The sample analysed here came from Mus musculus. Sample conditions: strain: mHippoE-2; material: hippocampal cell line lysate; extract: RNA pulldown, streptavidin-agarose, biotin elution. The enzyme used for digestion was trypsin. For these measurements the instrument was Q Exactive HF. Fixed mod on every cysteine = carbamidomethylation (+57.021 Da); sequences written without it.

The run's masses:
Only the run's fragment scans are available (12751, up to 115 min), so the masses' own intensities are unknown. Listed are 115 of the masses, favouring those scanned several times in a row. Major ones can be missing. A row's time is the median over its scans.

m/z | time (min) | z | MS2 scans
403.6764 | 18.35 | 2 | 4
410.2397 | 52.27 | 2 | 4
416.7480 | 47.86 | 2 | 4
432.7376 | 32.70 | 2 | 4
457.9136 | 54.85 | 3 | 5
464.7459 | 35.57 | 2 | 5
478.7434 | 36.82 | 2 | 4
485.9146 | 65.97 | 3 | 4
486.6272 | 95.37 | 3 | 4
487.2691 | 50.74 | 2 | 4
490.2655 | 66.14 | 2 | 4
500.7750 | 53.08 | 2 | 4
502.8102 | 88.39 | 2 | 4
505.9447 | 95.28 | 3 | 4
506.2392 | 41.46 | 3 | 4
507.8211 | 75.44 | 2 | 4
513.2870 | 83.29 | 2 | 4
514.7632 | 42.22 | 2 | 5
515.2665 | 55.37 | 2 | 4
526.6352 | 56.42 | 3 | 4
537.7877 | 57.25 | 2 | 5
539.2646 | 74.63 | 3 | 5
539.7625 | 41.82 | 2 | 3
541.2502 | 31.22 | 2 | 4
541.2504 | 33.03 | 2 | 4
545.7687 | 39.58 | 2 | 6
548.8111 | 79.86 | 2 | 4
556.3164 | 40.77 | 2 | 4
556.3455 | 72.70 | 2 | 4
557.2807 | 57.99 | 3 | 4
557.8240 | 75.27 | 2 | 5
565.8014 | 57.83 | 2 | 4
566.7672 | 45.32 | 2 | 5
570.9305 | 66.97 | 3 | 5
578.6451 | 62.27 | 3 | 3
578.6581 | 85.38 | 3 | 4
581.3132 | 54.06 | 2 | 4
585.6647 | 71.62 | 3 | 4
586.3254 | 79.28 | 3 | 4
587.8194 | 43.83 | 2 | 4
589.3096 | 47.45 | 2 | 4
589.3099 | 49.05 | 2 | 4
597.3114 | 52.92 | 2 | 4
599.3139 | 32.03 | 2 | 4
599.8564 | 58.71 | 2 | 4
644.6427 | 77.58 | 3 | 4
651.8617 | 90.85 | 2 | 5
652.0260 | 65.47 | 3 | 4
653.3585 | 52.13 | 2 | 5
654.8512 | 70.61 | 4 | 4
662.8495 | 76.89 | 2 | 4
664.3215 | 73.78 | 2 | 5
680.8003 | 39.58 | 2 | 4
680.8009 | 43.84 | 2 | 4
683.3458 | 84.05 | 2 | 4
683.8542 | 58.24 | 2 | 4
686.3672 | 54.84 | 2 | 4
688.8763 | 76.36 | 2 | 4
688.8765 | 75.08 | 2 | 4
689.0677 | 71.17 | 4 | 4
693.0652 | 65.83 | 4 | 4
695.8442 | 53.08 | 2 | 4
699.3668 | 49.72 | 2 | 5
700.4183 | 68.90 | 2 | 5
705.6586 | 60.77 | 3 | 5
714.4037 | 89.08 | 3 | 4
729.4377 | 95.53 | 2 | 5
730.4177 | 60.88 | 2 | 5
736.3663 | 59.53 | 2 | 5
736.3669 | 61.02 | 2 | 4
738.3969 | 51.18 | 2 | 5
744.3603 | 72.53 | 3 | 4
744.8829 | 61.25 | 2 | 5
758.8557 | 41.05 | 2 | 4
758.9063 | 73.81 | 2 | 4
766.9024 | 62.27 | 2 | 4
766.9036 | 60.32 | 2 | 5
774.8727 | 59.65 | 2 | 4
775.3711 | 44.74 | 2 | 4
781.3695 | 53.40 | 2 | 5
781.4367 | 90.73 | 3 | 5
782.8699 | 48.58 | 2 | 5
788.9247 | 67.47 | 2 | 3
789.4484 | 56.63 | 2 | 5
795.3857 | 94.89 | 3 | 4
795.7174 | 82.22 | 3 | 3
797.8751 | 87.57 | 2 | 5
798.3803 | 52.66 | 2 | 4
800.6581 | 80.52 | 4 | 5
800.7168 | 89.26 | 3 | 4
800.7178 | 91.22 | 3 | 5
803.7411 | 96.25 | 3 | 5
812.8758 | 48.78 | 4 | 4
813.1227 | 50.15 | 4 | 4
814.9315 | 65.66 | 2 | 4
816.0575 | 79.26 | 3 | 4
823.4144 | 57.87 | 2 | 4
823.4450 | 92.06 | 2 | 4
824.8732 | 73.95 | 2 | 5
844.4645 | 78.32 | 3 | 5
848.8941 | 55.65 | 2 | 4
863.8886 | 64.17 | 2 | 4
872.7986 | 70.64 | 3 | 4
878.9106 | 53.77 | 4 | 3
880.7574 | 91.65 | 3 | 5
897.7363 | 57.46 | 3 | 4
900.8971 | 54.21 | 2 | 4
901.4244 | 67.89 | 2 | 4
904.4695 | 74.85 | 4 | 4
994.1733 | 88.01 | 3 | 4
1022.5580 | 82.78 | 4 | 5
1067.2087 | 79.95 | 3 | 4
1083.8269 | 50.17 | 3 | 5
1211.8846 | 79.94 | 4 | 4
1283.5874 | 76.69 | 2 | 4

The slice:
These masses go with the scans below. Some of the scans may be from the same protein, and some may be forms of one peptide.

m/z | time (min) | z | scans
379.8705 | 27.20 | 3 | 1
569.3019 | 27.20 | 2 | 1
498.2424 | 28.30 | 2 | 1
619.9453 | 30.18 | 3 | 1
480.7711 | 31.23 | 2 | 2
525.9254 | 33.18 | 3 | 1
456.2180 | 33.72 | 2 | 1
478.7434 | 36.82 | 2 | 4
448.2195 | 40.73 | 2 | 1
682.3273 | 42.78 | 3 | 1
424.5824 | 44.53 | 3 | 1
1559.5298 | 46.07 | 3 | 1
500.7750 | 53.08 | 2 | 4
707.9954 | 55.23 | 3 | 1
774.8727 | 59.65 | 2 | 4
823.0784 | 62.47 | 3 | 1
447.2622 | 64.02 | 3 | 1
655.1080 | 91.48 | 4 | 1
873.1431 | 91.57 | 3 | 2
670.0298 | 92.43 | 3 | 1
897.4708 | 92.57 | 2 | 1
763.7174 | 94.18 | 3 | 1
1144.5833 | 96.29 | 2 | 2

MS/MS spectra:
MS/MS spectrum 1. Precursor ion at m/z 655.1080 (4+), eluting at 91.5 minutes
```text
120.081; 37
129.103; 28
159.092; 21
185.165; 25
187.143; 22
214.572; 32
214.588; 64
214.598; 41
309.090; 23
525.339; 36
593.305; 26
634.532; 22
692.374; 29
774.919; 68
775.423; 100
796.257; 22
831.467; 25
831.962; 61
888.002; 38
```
Leading candidate: GSEIEDLVLLDEEARPVNLPPALK [tentative, 60%]
Identified fragments: y(1)-H2O 129.103, y(5) 525.339, y(14)^2 774.919, y(14)^2 iso1 775.423, y(15)^2 831.467, y(16)^2 888.002

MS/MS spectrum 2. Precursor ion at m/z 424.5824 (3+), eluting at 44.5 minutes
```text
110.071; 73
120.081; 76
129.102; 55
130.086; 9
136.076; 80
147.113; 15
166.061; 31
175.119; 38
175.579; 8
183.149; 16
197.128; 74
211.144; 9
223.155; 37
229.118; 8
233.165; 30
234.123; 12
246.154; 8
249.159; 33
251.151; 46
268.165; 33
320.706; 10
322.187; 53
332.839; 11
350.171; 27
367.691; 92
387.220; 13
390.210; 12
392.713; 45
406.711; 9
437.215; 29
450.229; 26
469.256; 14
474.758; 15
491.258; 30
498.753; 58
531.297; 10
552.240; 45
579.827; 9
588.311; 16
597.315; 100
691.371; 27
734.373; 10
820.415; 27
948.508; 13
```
Leading candidate: IPLKESLTNTR [good, 90%]
Identified fragments: y(1) 175.119, a(2) 183.149, b(2) 211.144, y(3) 390.210, y(8)^2 474.758, y(4) 491.258, y(9)^2 531.297, y(10)^2 579.827, y(6) 691.371, y(7) 820.415, y(8) 948.508

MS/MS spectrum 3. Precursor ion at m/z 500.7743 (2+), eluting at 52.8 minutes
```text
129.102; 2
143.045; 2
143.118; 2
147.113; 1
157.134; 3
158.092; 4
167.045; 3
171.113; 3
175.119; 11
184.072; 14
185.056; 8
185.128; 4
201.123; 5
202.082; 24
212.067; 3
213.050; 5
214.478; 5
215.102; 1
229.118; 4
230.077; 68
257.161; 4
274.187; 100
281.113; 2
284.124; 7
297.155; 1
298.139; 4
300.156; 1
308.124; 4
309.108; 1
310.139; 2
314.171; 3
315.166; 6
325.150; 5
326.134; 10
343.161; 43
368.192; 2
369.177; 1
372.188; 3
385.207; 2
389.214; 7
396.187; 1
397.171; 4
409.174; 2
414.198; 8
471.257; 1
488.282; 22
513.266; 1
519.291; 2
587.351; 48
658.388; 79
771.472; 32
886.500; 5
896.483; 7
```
Leading candidate: NDLAVVDVR [firm, 99%]
Identified fragments: int. AV-CO 143.118, int. LA-CO 157.134, y(1)-NH3 158.092, int. AV 171.113, y(1) 175.119, int. LA 185.128, int. DL-CO 201.123, a(2) 202.082, b(2)-H2O 212.067, b(2)-NH3 213.050, int. VD 215.102, int. DL 229.118, b(2) 230.077, y(2)-NH3 257.161, y(2) 274.187, int. DLA 300.156, int. VVD 314.171, a(3) 315.166, b(3)-H2O 325.150, b(3)-NH3 326.134, b(3) 343.161, y(3)-NH3 372.188, int. AVVD 385.207, y(3) 389.214, b(4)-H2O 396.187, b(4)-NH3 397.171, b(4) 414.198, y(4)-NH3 471.257, y(4) 488.282, b(5) 513.266, y(5) 587.351, y(6) 658.388, y(7) 771.472, y(8) 886.500

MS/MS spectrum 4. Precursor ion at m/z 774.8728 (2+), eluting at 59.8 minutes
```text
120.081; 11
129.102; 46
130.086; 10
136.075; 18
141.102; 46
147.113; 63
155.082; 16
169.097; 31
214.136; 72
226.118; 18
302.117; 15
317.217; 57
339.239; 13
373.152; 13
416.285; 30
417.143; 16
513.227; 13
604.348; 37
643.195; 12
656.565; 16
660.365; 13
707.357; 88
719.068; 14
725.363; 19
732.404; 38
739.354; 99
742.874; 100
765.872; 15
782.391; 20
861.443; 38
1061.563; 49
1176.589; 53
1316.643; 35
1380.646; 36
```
Leading candidate: unassigned

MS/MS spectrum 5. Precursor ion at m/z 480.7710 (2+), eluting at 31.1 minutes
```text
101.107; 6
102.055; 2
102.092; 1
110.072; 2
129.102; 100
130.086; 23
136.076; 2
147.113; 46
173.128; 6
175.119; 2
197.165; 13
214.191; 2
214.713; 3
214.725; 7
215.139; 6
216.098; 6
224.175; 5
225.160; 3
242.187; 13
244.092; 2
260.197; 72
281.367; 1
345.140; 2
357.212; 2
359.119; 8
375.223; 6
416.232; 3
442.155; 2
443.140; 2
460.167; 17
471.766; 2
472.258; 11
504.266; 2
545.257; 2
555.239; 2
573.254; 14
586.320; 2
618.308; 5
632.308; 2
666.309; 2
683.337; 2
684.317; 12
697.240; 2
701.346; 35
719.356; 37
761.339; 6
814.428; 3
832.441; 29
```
Leading candidate: KLTNEDIK [firm, 99%]
Identified fragments: a(1) 101.107, imm E 102.055, y(1)-H2O 129.102, y(1)-NH3 130.086, y(1) 147.113, a(2) 214.191, int. LT 215.139, int. TN 216.098, b(2)-H2O 224.175, b(2)-NH3 225.160, b(2) 242.187, int. NE 244.092, y(2) 260.197, int. TNE 345.140, y(3)-H2O 357.212, int. NED 359.119, y(3) 375.223, int. TNED 460.167, prec-H2O^2 471.766, prec-NH3^2 472.258, y(4) 504.266, b(5) 586.320, y(5) 618.308, b(6)-H2O 683.337, b(6)-NH3 684.317, b(6) 701.346, y(6) 719.356, b(7) 814.428, y(7) 832.441

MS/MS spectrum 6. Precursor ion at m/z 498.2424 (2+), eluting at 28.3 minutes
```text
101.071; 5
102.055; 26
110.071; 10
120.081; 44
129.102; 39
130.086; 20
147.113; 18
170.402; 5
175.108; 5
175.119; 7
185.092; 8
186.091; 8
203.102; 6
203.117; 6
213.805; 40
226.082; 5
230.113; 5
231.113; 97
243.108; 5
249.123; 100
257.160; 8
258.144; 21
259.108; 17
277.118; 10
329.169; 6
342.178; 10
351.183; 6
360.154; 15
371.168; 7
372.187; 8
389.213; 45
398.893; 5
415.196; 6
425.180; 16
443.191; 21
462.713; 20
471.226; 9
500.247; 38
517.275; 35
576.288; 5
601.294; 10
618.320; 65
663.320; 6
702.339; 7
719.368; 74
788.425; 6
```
Leading candidate: EFTTQNQK [firm, 99%]
Identified fragments: imm Q 101.071, a(1) 102.055, imm F 120.081, y(1)-H2O 129.102, y(1)-NH3 130.086, y(1) 147.113, int. TT-CO 175.108, int. TT-H2O 185.092, int. TT 203.102, int. TQ 230.113, int. QN 243.108, a(2) 249.123, y(2)-H2O 257.160, y(2)-NH3 258.144, b(2)-H2O 259.108, b(2) 277.118, y(6)-H2O^2 351.183, b(3)-H2O 360.154, int. QNQ 371.168, y(3)-NH3 372.187, y(3) 389.213, y(4)-NH3 500.247, y(4) 517.275, y(5)-NH3 601.294, y(5) 618.320, y(6)-NH3 702.339, y(6) 719.368

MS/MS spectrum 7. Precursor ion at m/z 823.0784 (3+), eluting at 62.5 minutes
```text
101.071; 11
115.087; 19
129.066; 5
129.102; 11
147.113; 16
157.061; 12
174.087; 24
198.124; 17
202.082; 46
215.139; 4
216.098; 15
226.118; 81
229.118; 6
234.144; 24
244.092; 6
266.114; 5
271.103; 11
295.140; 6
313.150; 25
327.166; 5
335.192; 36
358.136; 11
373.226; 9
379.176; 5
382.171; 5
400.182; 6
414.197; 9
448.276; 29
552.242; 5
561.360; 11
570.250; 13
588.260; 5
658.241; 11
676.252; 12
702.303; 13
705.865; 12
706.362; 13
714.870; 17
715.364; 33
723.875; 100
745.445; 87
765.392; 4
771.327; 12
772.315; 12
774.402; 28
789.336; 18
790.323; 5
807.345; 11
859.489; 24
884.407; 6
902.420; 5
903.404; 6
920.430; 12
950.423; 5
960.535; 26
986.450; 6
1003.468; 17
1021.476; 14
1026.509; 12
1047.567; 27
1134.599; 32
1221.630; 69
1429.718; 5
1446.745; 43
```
Leading candidate: NSSSSGSSLLTPQSSSTNPSLLTSK [firm, 99%]
Identified fragments: imm Q 101.071, y(1)-H2O 129.102, y(1) 147.113, a(2) 174.087, int. PQ-CO 198.124, b(2) 202.082, int. LT 215.139, int. QS 216.098, int. PQ 226.118, y(2) 234.144, b(3)-H2O 271.103, int. PQS-H2O 295.140, int. PQS 313.150, int. TPQ 327.166, y(3) 335.192, b(4)-H2O 358.136, y(7)^2 373.226, int. PQSS 400.182, int. TPQS 414.197, y(4) 448.276, y(5) 561.360, int. PQSSST 588.260, b(8)-H2O 676.252, y(14)-H2O^2 714.870, y(14)-NH3^2 715.364, y(14)^2 723.875, y(7) 745.445, y(15)-H2O^2 765.392, y(15)^2 774.402, b(9)-H2O 789.336, b(9)-NH3 790.323, b(9) 807.345, y(8) 859.489, b(10)-H2O 902.420, b(10)-NH3 903.404, b(10) 920.430, y(9) 960.535, b(11)-H2O 1003.468, b(11) 1021.476, y(10) 1047.567, y(11) 1134.599, y(12) 1221.630, y(14)-NH3 1429.718, y(14) 1446.745

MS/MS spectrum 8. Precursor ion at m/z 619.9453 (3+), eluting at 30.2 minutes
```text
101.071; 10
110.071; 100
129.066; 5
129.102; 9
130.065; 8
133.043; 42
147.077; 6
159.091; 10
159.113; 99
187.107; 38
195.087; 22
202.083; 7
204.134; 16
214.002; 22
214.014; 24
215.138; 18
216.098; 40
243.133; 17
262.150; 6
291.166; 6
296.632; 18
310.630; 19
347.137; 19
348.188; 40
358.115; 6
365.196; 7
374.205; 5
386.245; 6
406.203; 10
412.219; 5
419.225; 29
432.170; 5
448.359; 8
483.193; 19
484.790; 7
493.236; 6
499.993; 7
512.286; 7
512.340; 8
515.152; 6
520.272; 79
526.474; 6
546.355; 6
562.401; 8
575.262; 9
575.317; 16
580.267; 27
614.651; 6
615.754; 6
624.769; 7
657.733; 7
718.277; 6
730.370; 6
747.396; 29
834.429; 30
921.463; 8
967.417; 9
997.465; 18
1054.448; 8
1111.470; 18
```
Leading candidate: SVCSQSSSNSSQVTAGSGK [firm, 99%]
Identified fragments: imm Q 101.071, y(1)-H2O 129.102, imm C(cam) 133.043, a(2) 159.113, b(2) 187.107, int. GSG 202.083, y(2) 204.134, int. AGS 216.098, y(3) 291.166, b(3) 347.137, y(4) 348.188, y(8)-H2O^2 365.196, y(8)^2 374.205, y(5) 419.225, y(6) 520.272, b(7)-H2O 718.277, y(8)-NH3 730.370, y(8) 747.396, y(9) 834.429, y(10) 921.463

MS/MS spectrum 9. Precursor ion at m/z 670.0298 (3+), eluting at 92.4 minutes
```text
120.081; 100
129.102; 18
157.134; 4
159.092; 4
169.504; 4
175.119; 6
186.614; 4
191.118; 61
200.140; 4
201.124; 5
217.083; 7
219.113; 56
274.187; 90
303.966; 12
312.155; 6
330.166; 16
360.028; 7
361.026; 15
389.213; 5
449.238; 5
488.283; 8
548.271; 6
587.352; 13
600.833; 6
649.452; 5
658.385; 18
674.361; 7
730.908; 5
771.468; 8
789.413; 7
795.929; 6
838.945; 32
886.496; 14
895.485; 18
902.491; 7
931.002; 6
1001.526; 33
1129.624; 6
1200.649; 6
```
Compared with scan 3, this peptide measures about 1007.53 Da heavier. The peaks in common include that scan's y(1), y(2), y(3), y(4), y(5), y(6), y(7) and y(8).
Leading candidate: FAISELFAKN[Deamidated]DLAVVDVR [firm, 99%]
Identified fragments: imm F 120.081, y(1) 175.119, a(2) 191.118, int. AK 200.140, int. IS 201.124, int. SE 217.083, b(2) 219.113, y(2) 274.187, int. ISE-H2O 312.155, int. ISE 330.166, y(3) 389.213, y(4) 488.283, b(5) 548.271, y(5) 587.352, y(11)^2 600.833, y(6) 658.385, y(12)^2 674.361, y(13)^2 730.908, y(7) 771.468, y(15)^2 838.945, y(8) 886.496, y(16)^2 895.485, y(17)^2 931.002, y(9) 1001.526, y(10) 1129.624, y(11) 1200.649

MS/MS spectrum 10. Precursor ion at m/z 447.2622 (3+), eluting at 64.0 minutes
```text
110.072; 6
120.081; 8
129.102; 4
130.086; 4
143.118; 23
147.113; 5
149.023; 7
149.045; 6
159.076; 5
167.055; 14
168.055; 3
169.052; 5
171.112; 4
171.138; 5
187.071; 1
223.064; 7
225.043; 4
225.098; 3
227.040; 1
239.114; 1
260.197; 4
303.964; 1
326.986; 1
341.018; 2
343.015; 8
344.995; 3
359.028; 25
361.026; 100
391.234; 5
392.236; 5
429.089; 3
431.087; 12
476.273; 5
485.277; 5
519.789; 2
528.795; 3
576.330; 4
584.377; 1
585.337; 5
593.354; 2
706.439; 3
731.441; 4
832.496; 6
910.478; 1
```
Leading candidate: AVLSHTFGGPLLK [firm, 99%]
Identified fragments: imm H 110.072, imm F 120.081, y(1)-H2O 129.102, y(1)-NH3 130.086, a(2) 143.118, y(1) 147.113, b(2) 171.112, y(2) 260.197, y(9)-H2O^2 476.273, y(9)^2 485.277, y(10)-H2O^2 519.789, y(10)^2 528.795, y(11)-H2O^2 576.330, y(6) 584.377, y(11)^2 585.337, y(7) 731.441, y(8) 832.496

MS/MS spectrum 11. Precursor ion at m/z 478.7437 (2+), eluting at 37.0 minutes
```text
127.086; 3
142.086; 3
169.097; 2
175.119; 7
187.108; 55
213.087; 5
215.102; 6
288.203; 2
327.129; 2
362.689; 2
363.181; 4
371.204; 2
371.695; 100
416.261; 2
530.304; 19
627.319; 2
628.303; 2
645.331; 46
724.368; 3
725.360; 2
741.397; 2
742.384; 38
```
Leading candidate: VDQTAAHSK [fair, 75%]
Identified fragments: a(2) 187.108, b(2) 215.102, y(7)-H2O^2 362.689, y(7)-NH3^2 363.181, y(3) 371.204, y(7)^2 371.695, y(7)-H2O 724.368, y(7)-NH3 725.360, y(7) 742.384

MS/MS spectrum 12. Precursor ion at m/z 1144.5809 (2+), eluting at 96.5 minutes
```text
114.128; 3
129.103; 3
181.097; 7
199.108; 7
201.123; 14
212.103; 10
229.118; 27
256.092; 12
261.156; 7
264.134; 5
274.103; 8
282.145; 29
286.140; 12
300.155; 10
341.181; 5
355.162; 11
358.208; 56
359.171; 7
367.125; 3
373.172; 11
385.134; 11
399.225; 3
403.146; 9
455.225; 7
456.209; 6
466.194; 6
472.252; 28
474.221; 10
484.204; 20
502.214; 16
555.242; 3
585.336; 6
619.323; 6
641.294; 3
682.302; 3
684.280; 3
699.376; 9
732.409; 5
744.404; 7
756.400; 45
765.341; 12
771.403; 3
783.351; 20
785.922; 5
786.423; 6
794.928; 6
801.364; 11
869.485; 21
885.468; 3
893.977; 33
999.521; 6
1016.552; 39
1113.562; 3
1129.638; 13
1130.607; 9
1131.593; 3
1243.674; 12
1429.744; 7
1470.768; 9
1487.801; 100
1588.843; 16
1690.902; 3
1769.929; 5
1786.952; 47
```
Leading candidate: VEGSEPTTPFNLFIGNLNPNK [firm, 99%]
Identified fragments: y(1)-H2O 129.103, int. PT-H2O 181.097, int. PT 199.108, a(2) 201.123, int. NP 212.103, b(2) 229.118, int. EGS-H2O 256.092, y(2) 261.156, int. EGS 274.103, int. PTT-H2O 282.145, b(3) 286.140, int. PTT 300.155, y(3)-NH3 341.181, b(4)-H2O 355.162, y(3) 358.208, int. PFN 359.171, b(4) 373.172, int. EGSE 403.146, y(4)-NH3 455.225, y(4) 472.252, a(5) 474.221, b(5)-H2O 484.204, b(5) 502.214, y(5) 585.336, int. PFNLF 619.323, b(7)-H2O 682.302, y(6) 699.376, int. PFNLFI 732.409, y(13)^2 744.404, y(7) 756.400, b(8)-H2O 783.351, y(14)-H2O^2 785.922, y(14)-H2O^2 iso1 786.423, y(14)^2 794.928, b(8) 801.364, y(8) 869.485, y(16)-NH3^2 885.468, y(16)^2 893.977, y(9)-NH3 999.521, y(9) 1016.552, y(10) 1129.638, y(11) 1243.674, y(13)-NH3 1470.768, y(13) 1487.801, y(14) 1588.843, y(16)-NH3 1769.929, y(16) 1786.952

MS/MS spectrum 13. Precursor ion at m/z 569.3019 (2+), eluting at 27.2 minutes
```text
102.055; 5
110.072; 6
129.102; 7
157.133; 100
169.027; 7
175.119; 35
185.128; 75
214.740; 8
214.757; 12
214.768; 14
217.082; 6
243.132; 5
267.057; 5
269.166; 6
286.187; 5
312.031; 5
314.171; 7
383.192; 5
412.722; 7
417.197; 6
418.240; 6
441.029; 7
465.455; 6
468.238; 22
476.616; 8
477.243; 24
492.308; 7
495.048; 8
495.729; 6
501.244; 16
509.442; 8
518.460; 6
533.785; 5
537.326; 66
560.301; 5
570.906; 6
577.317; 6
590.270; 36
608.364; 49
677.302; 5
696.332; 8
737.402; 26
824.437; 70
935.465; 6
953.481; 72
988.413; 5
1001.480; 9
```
Leading candidate: ALESEAPHKR [firm, 99%]
Identified fragments: imm E 102.055, imm H 110.072, a(2) 157.133, y(1) 175.119, b(2) 185.128, int. ES 217.082, int. LE 243.132, y(2)-NH3 286.187, b(3) 314.171, b(4)-H2O 383.192, y(7)^2 412.722, y(8)-H2O^2 468.238, y(8)^2 477.243, y(9)^2 533.785, y(4) 537.326, prec-H2O^2 560.301, y(5) 608.364, y(6) 737.402, y(7) 824.437, y(8)-H2O 935.465, y(8) 953.481

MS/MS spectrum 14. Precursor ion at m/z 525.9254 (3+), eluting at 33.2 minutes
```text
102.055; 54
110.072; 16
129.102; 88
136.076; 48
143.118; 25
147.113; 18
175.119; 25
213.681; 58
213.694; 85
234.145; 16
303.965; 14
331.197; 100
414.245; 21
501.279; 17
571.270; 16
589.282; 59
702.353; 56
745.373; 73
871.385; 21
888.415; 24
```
Leading candidate: RGISSSNEGVEEPSK [firm, 99%]
Identified fragments: imm E 102.055, y(1)-H2O 129.102, y(1) 147.113, y(2) 234.145, y(3) 331.197, b(4) 414.245, b(5) 501.279, y(5)-H2O 571.270, y(5) 589.282, b(7) 702.353, y(7) 745.373, b(9)-NH3 871.385, b(9) 888.415

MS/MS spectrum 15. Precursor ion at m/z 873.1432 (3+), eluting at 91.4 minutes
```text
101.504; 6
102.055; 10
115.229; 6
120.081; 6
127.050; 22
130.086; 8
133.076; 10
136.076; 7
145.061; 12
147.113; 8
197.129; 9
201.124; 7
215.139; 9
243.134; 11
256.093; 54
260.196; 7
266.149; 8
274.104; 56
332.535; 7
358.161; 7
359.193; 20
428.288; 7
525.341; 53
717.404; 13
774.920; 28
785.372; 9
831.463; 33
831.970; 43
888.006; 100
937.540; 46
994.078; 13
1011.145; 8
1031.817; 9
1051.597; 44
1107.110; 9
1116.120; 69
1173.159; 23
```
Leading candidate: GSEIEDLVLLDEEARPVNLPPALK [firm, 99%]
Identified fragments: imm E 102.055, b(2)-H2O 127.050, y(1)-NH3 130.086, b(2) 145.061, y(1) 147.113, int. PV 197.129, int. EI-CO 215.139, int. EI 243.134, b(3)-H2O 256.093, y(2) 260.196, int. PPA 266.149, b(3) 274.104, int. IED 358.161, y(4) 428.288, y(5) 525.341, y(13)^2 717.404, y(14)^2 774.920, y(15)^2 831.463, y(15)^2 iso1 831.970, y(16)^2 888.006, y(17)^2 937.540, y(18)^2 994.078, y(19)^2 1051.597, y(20)-H2O^2 1107.110, y(20)^2 1116.120

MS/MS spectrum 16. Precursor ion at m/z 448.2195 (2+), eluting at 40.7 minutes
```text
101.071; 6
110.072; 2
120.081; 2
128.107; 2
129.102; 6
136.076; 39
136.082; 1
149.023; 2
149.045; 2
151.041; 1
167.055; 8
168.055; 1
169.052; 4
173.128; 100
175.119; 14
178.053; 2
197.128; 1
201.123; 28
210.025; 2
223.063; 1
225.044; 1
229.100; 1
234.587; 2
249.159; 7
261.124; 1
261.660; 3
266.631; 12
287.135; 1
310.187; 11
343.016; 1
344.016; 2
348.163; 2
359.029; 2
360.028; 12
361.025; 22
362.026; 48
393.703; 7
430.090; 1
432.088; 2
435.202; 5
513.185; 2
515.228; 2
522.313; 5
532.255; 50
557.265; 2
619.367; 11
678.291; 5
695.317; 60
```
Leading candidate: TVYPMER [good, 90%]
Identified fragments: imm Y 136.076, a(2) 173.128, y(1) 175.119, b(2) 201.123, int. PM 229.100, int. YP 261.124, y(4)^2 266.631, y(2)-NH3 287.135, y(5)^2 348.163, y(3) 435.202, y(4)-NH3 515.228, y(4) 532.255, y(5)-NH3 678.291, y(5) 695.317

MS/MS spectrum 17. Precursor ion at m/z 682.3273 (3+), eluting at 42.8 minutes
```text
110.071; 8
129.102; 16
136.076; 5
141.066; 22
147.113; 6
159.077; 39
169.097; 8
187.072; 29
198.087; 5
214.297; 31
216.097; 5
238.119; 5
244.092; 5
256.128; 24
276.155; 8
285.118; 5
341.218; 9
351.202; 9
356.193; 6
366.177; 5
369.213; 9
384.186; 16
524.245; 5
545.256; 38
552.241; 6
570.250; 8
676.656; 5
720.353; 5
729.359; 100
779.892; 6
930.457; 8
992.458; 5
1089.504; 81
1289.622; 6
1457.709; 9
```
Leading candidate: GEGGTSVPASLPGGSKEEEEK [good, 90%]
Identified fragments: y(1)-H2O 129.102, y(1) 147.113, a(2) 159.077, int. PA 169.097, b(2) 187.072, a(3) 216.097, int. PAS-H2O 238.119, b(3) 244.092, int. PAS 256.128, y(2) 276.155, int. PASL 369.213, y(10)^2 545.256, b(7)-H2O 570.250, prec-NH3^3 676.656, y(14)-H2O^2 720.353, y(14)^2 729.359, y(9) 992.458, y(10) 1089.504, y(12) 1289.622, y(14) 1457.709

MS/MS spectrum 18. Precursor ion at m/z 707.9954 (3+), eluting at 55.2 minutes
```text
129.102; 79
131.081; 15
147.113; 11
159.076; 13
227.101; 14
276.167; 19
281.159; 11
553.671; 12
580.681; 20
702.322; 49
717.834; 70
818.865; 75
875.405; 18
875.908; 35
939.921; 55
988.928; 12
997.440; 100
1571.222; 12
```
Leading candidate: KDELSDWSLAGEDDRETR [good, 90%]
Identified fragments: b(2)-NH3 227.101, y(2) 276.167, y(4)^2 281.159, prec-NH3^3 702.322, y(12)^2 717.834, y(14)^2 818.865, y(15)^2 875.405, y(15)^2 iso1 875.908, y(16)^2 939.921, y(17)-NH3^2 988.928, y(17)^2 997.440

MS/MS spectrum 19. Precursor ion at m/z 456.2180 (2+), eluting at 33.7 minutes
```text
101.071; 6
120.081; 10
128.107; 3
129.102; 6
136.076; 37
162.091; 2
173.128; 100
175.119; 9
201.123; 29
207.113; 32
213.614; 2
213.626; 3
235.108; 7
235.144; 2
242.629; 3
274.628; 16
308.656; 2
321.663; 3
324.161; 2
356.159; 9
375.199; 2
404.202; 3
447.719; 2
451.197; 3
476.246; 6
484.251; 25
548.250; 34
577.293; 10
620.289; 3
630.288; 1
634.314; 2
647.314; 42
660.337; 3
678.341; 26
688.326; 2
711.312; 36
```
Compared with scan 16, this peptide measures about 16.00 Da heavier. Recurring here: that scan's b(2) and y(1). Moved by the same mass, divided by the ion's charge: scan 16's y(3) to 451.197, y(4) to 548.250, y(4)^2 to 274.628, y(5) to 711.312, y(5)^2 to 356.159.
Leading candidate: TVYPM[Oxidation]ER [firm, 99%]
Identified fragments: imm Y 136.076, a(2) 173.128, y(1) 175.119, b(2) 201.123, y(4)-CH4SO^2 242.629, y(4)^2 274.628, y(5)-CH4SO^2 324.161, y(5)^2 356.159, y(3) 451.197, y(4)-CH4SO 484.251, y(4) 548.250, y(5)-CH4SO 647.314, y(5) 711.312

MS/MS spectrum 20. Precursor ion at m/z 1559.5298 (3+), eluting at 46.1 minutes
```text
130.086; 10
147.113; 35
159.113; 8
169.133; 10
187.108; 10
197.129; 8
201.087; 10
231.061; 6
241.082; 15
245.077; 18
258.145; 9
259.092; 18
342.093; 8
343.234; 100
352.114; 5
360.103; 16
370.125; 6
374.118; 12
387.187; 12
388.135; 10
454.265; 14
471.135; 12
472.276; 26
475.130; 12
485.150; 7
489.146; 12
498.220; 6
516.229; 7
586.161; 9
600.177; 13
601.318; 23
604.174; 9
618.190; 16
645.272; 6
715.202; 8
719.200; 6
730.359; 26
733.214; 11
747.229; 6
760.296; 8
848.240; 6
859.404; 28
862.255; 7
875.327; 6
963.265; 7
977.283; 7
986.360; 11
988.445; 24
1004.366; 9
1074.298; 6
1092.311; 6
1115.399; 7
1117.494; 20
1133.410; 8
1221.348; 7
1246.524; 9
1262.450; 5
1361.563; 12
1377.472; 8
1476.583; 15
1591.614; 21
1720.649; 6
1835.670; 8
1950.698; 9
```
Leading candidate: SVAEEEDDEEEDEDDEDEDDEEEDDEDDDEEEEEEEPVK [firm, 99%]
Identified fragments: y(1)-NH3 130.086, y(1) 147.113, a(2) 159.113, int. PV-CO 169.133, b(2) 187.108, int. PV 197.129, int. AE 201.087, int. DD 231.061, int. EE-H2O 241.082, int. ED 245.077, b(3) 258.145, int. EE 259.092, int. EDD-H2O 342.093, y(3) 343.234, int. EDD 360.103, int. EEE-H2O 370.125, int. EED 374.118, b(4) 387.187, int. EEE 388.135, y(4)-H2O 454.265, y(4) 472.276, int. DEDD 475.130, int. EEDD 489.146, b(5)-H2O 498.220, b(5) 516.229, y(5) 601.318, b(6) 645.272, y(6) 730.359, b(7) 760.296, y(7) 859.404, b(8) 875.327, b(9)-H2O 986.360, y(8) 988.445, b(9) 1004.366, b(10)-H2O 1115.399, y(9) 1117.494, b(10) 1133.410, y(10) 1246.524, b(11) 1262.450, y(11) 1361.563, b(12) 1377.472, y(12) 1476.583, y(13) 1591.614, y(14) 1720.649, y(15) 1835.670, y(16) 1950.698

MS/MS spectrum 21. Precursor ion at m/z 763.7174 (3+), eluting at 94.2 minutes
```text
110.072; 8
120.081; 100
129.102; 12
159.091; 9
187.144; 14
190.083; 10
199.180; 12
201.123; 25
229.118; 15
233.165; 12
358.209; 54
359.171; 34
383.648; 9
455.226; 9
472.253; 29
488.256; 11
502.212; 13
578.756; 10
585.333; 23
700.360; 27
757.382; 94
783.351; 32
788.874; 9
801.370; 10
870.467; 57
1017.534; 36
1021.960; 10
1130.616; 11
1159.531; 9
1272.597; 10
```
Relative to scan 12, this peptide measures about 0.98 Da heavier. Recurring here: that scan's b(2), b(5), b(8), y(3), y(4) and y(5). Shifted by that mass: that scan's y(6) to 700.360, y(7) to 757.382, y(8) to 870.467, y(9) to 1017.534, y(10) to 1130.616.
Leading candidate: VEGSEPTTPFNLFIGN[Deamidated]LNPNK [firm, 99%]
Identified fragments: imm F 120.081, y(1)-H2O 129.102, a(2) 201.123, b(2) 229.118, y(3) 358.209, int. PFN 359.171, y(4)-NH3 455.226, y(4) 472.253, b(5) 502.212, y(5) 585.333, y(6) 700.360, y(7) 757.382, b(8)-H2O 783.351, b(8) 801.370, y(8) 870.467, y(9) 1017.534, y(10) 1130.616, b(11) 1159.531, b(12) 1272.597

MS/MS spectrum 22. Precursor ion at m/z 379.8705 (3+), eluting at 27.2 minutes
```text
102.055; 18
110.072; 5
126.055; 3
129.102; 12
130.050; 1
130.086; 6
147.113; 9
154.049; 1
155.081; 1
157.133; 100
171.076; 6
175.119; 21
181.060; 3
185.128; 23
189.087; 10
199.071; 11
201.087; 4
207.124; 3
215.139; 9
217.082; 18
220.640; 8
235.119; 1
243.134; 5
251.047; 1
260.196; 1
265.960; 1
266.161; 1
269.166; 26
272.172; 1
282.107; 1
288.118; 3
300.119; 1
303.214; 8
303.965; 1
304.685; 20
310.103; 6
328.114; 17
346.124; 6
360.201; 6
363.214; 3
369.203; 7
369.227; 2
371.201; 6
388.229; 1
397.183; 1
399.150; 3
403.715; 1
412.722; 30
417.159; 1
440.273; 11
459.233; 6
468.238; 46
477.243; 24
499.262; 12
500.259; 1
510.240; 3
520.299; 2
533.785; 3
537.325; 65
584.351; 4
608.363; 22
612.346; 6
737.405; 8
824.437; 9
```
The same neutral mass as scan 13, in a different charge state and at about the same time. Recurring here: scan 13's y(1), y(4), y(5), y(6), y(7), y(7)^2, y(8)^2 and y(9)^2.
Leading candidate: ALESEAPHKR [firm, 99%]
Identified fragments: imm E 102.055, imm H 110.072, a(2) 157.133, y(1) 175.119, b(2) 185.128, int. ES-CO 189.087, int. ES-H2O 199.071, int. EA 201.087, int. PH-CO 207.124, int. LE-CO 215.139, int. ES 217.082, y(3)^2 220.640, int. PH 235.119, int. LE 243.134, int. HK 266.161, y(4)^2 269.166, int. SEA 288.118, y(2) 303.214, y(5)^2 304.685, int. ESE-H2O 328.114, int. ESE 346.124, y(6)-H2O^2 360.201, int. PHK 363.214, y(6)^2 369.203, y(7)-H2O^2 403.715, y(7)^2 412.722, int. ESEA 417.159, y(3) 440.273, y(8)-H2O^2 468.238, y(8)^2 477.243, y(4)-NH3 520.299, y(9)^2 533.785, y(4) 537.325, y(5) 608.363, y(6) 737.405, y(7) 824.437

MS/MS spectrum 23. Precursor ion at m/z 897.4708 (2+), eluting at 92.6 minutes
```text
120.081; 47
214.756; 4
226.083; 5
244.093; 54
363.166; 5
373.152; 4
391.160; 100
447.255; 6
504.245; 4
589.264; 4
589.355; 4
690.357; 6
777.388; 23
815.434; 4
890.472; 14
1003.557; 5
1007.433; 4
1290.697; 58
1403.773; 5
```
Leading candidate: NEFIPTNFEILSLEK [good, 90%]
Identified fragments: imm F 120.081, b(2)-H2O 226.083, b(2) 244.093, a(3) 363.166, b(3)-H2O 373.152, b(3) 391.160, b(4) 504.245, int. PTNFE 589.264, y(5) 589.355, y(11) 1290.697, y(12) 1403.773

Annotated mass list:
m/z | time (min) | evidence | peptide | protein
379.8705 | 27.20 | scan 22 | ALESEAPHKR | Cdkn2aip
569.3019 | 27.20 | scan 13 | ALESEAPHKR | Cdkn2aip
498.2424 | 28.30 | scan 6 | EFTTQNQK | Lima1
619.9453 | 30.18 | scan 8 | SVCSQSSSNSSQVTAGSGK | Cdkn2aip
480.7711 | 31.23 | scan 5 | KLTNEDIK | Cdkn2aip
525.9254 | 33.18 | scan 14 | RGISSSNEGVEEPSK | Cdkn2aip
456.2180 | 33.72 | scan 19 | TVYPM[Oxidation]ER | Lima1 (or a close relative)
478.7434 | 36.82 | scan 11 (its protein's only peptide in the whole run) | VDQTAAHSK (uncertain) | Setbp1, if the peptide is right (rests on one peptide)
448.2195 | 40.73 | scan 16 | TVYPMER | Lima1 (or a close relative)
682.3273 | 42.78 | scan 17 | GEGGTSVPASLPGGSKEEEEK | Znf385a
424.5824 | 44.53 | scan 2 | IPLKESLTNTR | Troap
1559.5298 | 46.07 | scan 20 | SVAEEEDDEEEDEDDEDEDDEEEDDEDDDEEEEEEEPVK | Ncl
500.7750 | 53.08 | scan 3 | NDLAVVDVR | Ncl
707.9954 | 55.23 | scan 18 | KDELSDWSLAGEDDRETR | Fxr1
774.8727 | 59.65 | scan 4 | unlabelled | -
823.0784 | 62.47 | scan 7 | NSSSSGSSLLTPQSSSTNPSLLTSK | Cdkn2aip
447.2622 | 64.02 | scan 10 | AVLSHTFGGPLLK | Znf385a
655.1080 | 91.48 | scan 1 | GSEIEDLVLLDEEARPVNLPPALK (uncertain) | Cdkn2aip, if the peptide is right
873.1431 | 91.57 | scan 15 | GSEIEDLVLLDEEARPVNLPPALK | Cdkn2aip
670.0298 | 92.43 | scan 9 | FAISELFAKN[Deamidated]DLAVVDVR | Ncl
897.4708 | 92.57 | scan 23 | NEFIPTNFEILSLEK | Ide
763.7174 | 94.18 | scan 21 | VEGSEPTTPFNLFIGN[Deamidated]LNPNK | Ncl
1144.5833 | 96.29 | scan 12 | VEGSEPTTPFNLFIGNLNPNK | Ncl

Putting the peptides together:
- Scans 3, 9, 12, 20 and 21: 4 peptides of Nucleolin (Ncl, P09405). These scans cover residues 238-276, 300-320 and 327-344 of its 707 residues.
- Scans 5, 7, 8, 13, 14, 15 and 22: 6 peptides of CDKN2A-interacting protein (Cdkn2aip, Q8BI72). These scans cover residues 121-135, 204-232, 330-354, 410-417 and 534-557 of its 563 residues. Scan 1 may belong here too.
- Scans 6, 16 and 19: 2 peptides of LIM domain and actin-binding protein 1 (Lima1, Q9ERG0). These scans cover residues 394-400 and 712-719 of its 753 residues. 1 of the peptides could also come from a close relative.
- Scans 10 and 17: 2 peptides of Zinc finger protein 385A (Znf385a, Q8VD12). These scans cover residues 56-68 and 176-196 of its 386 residues.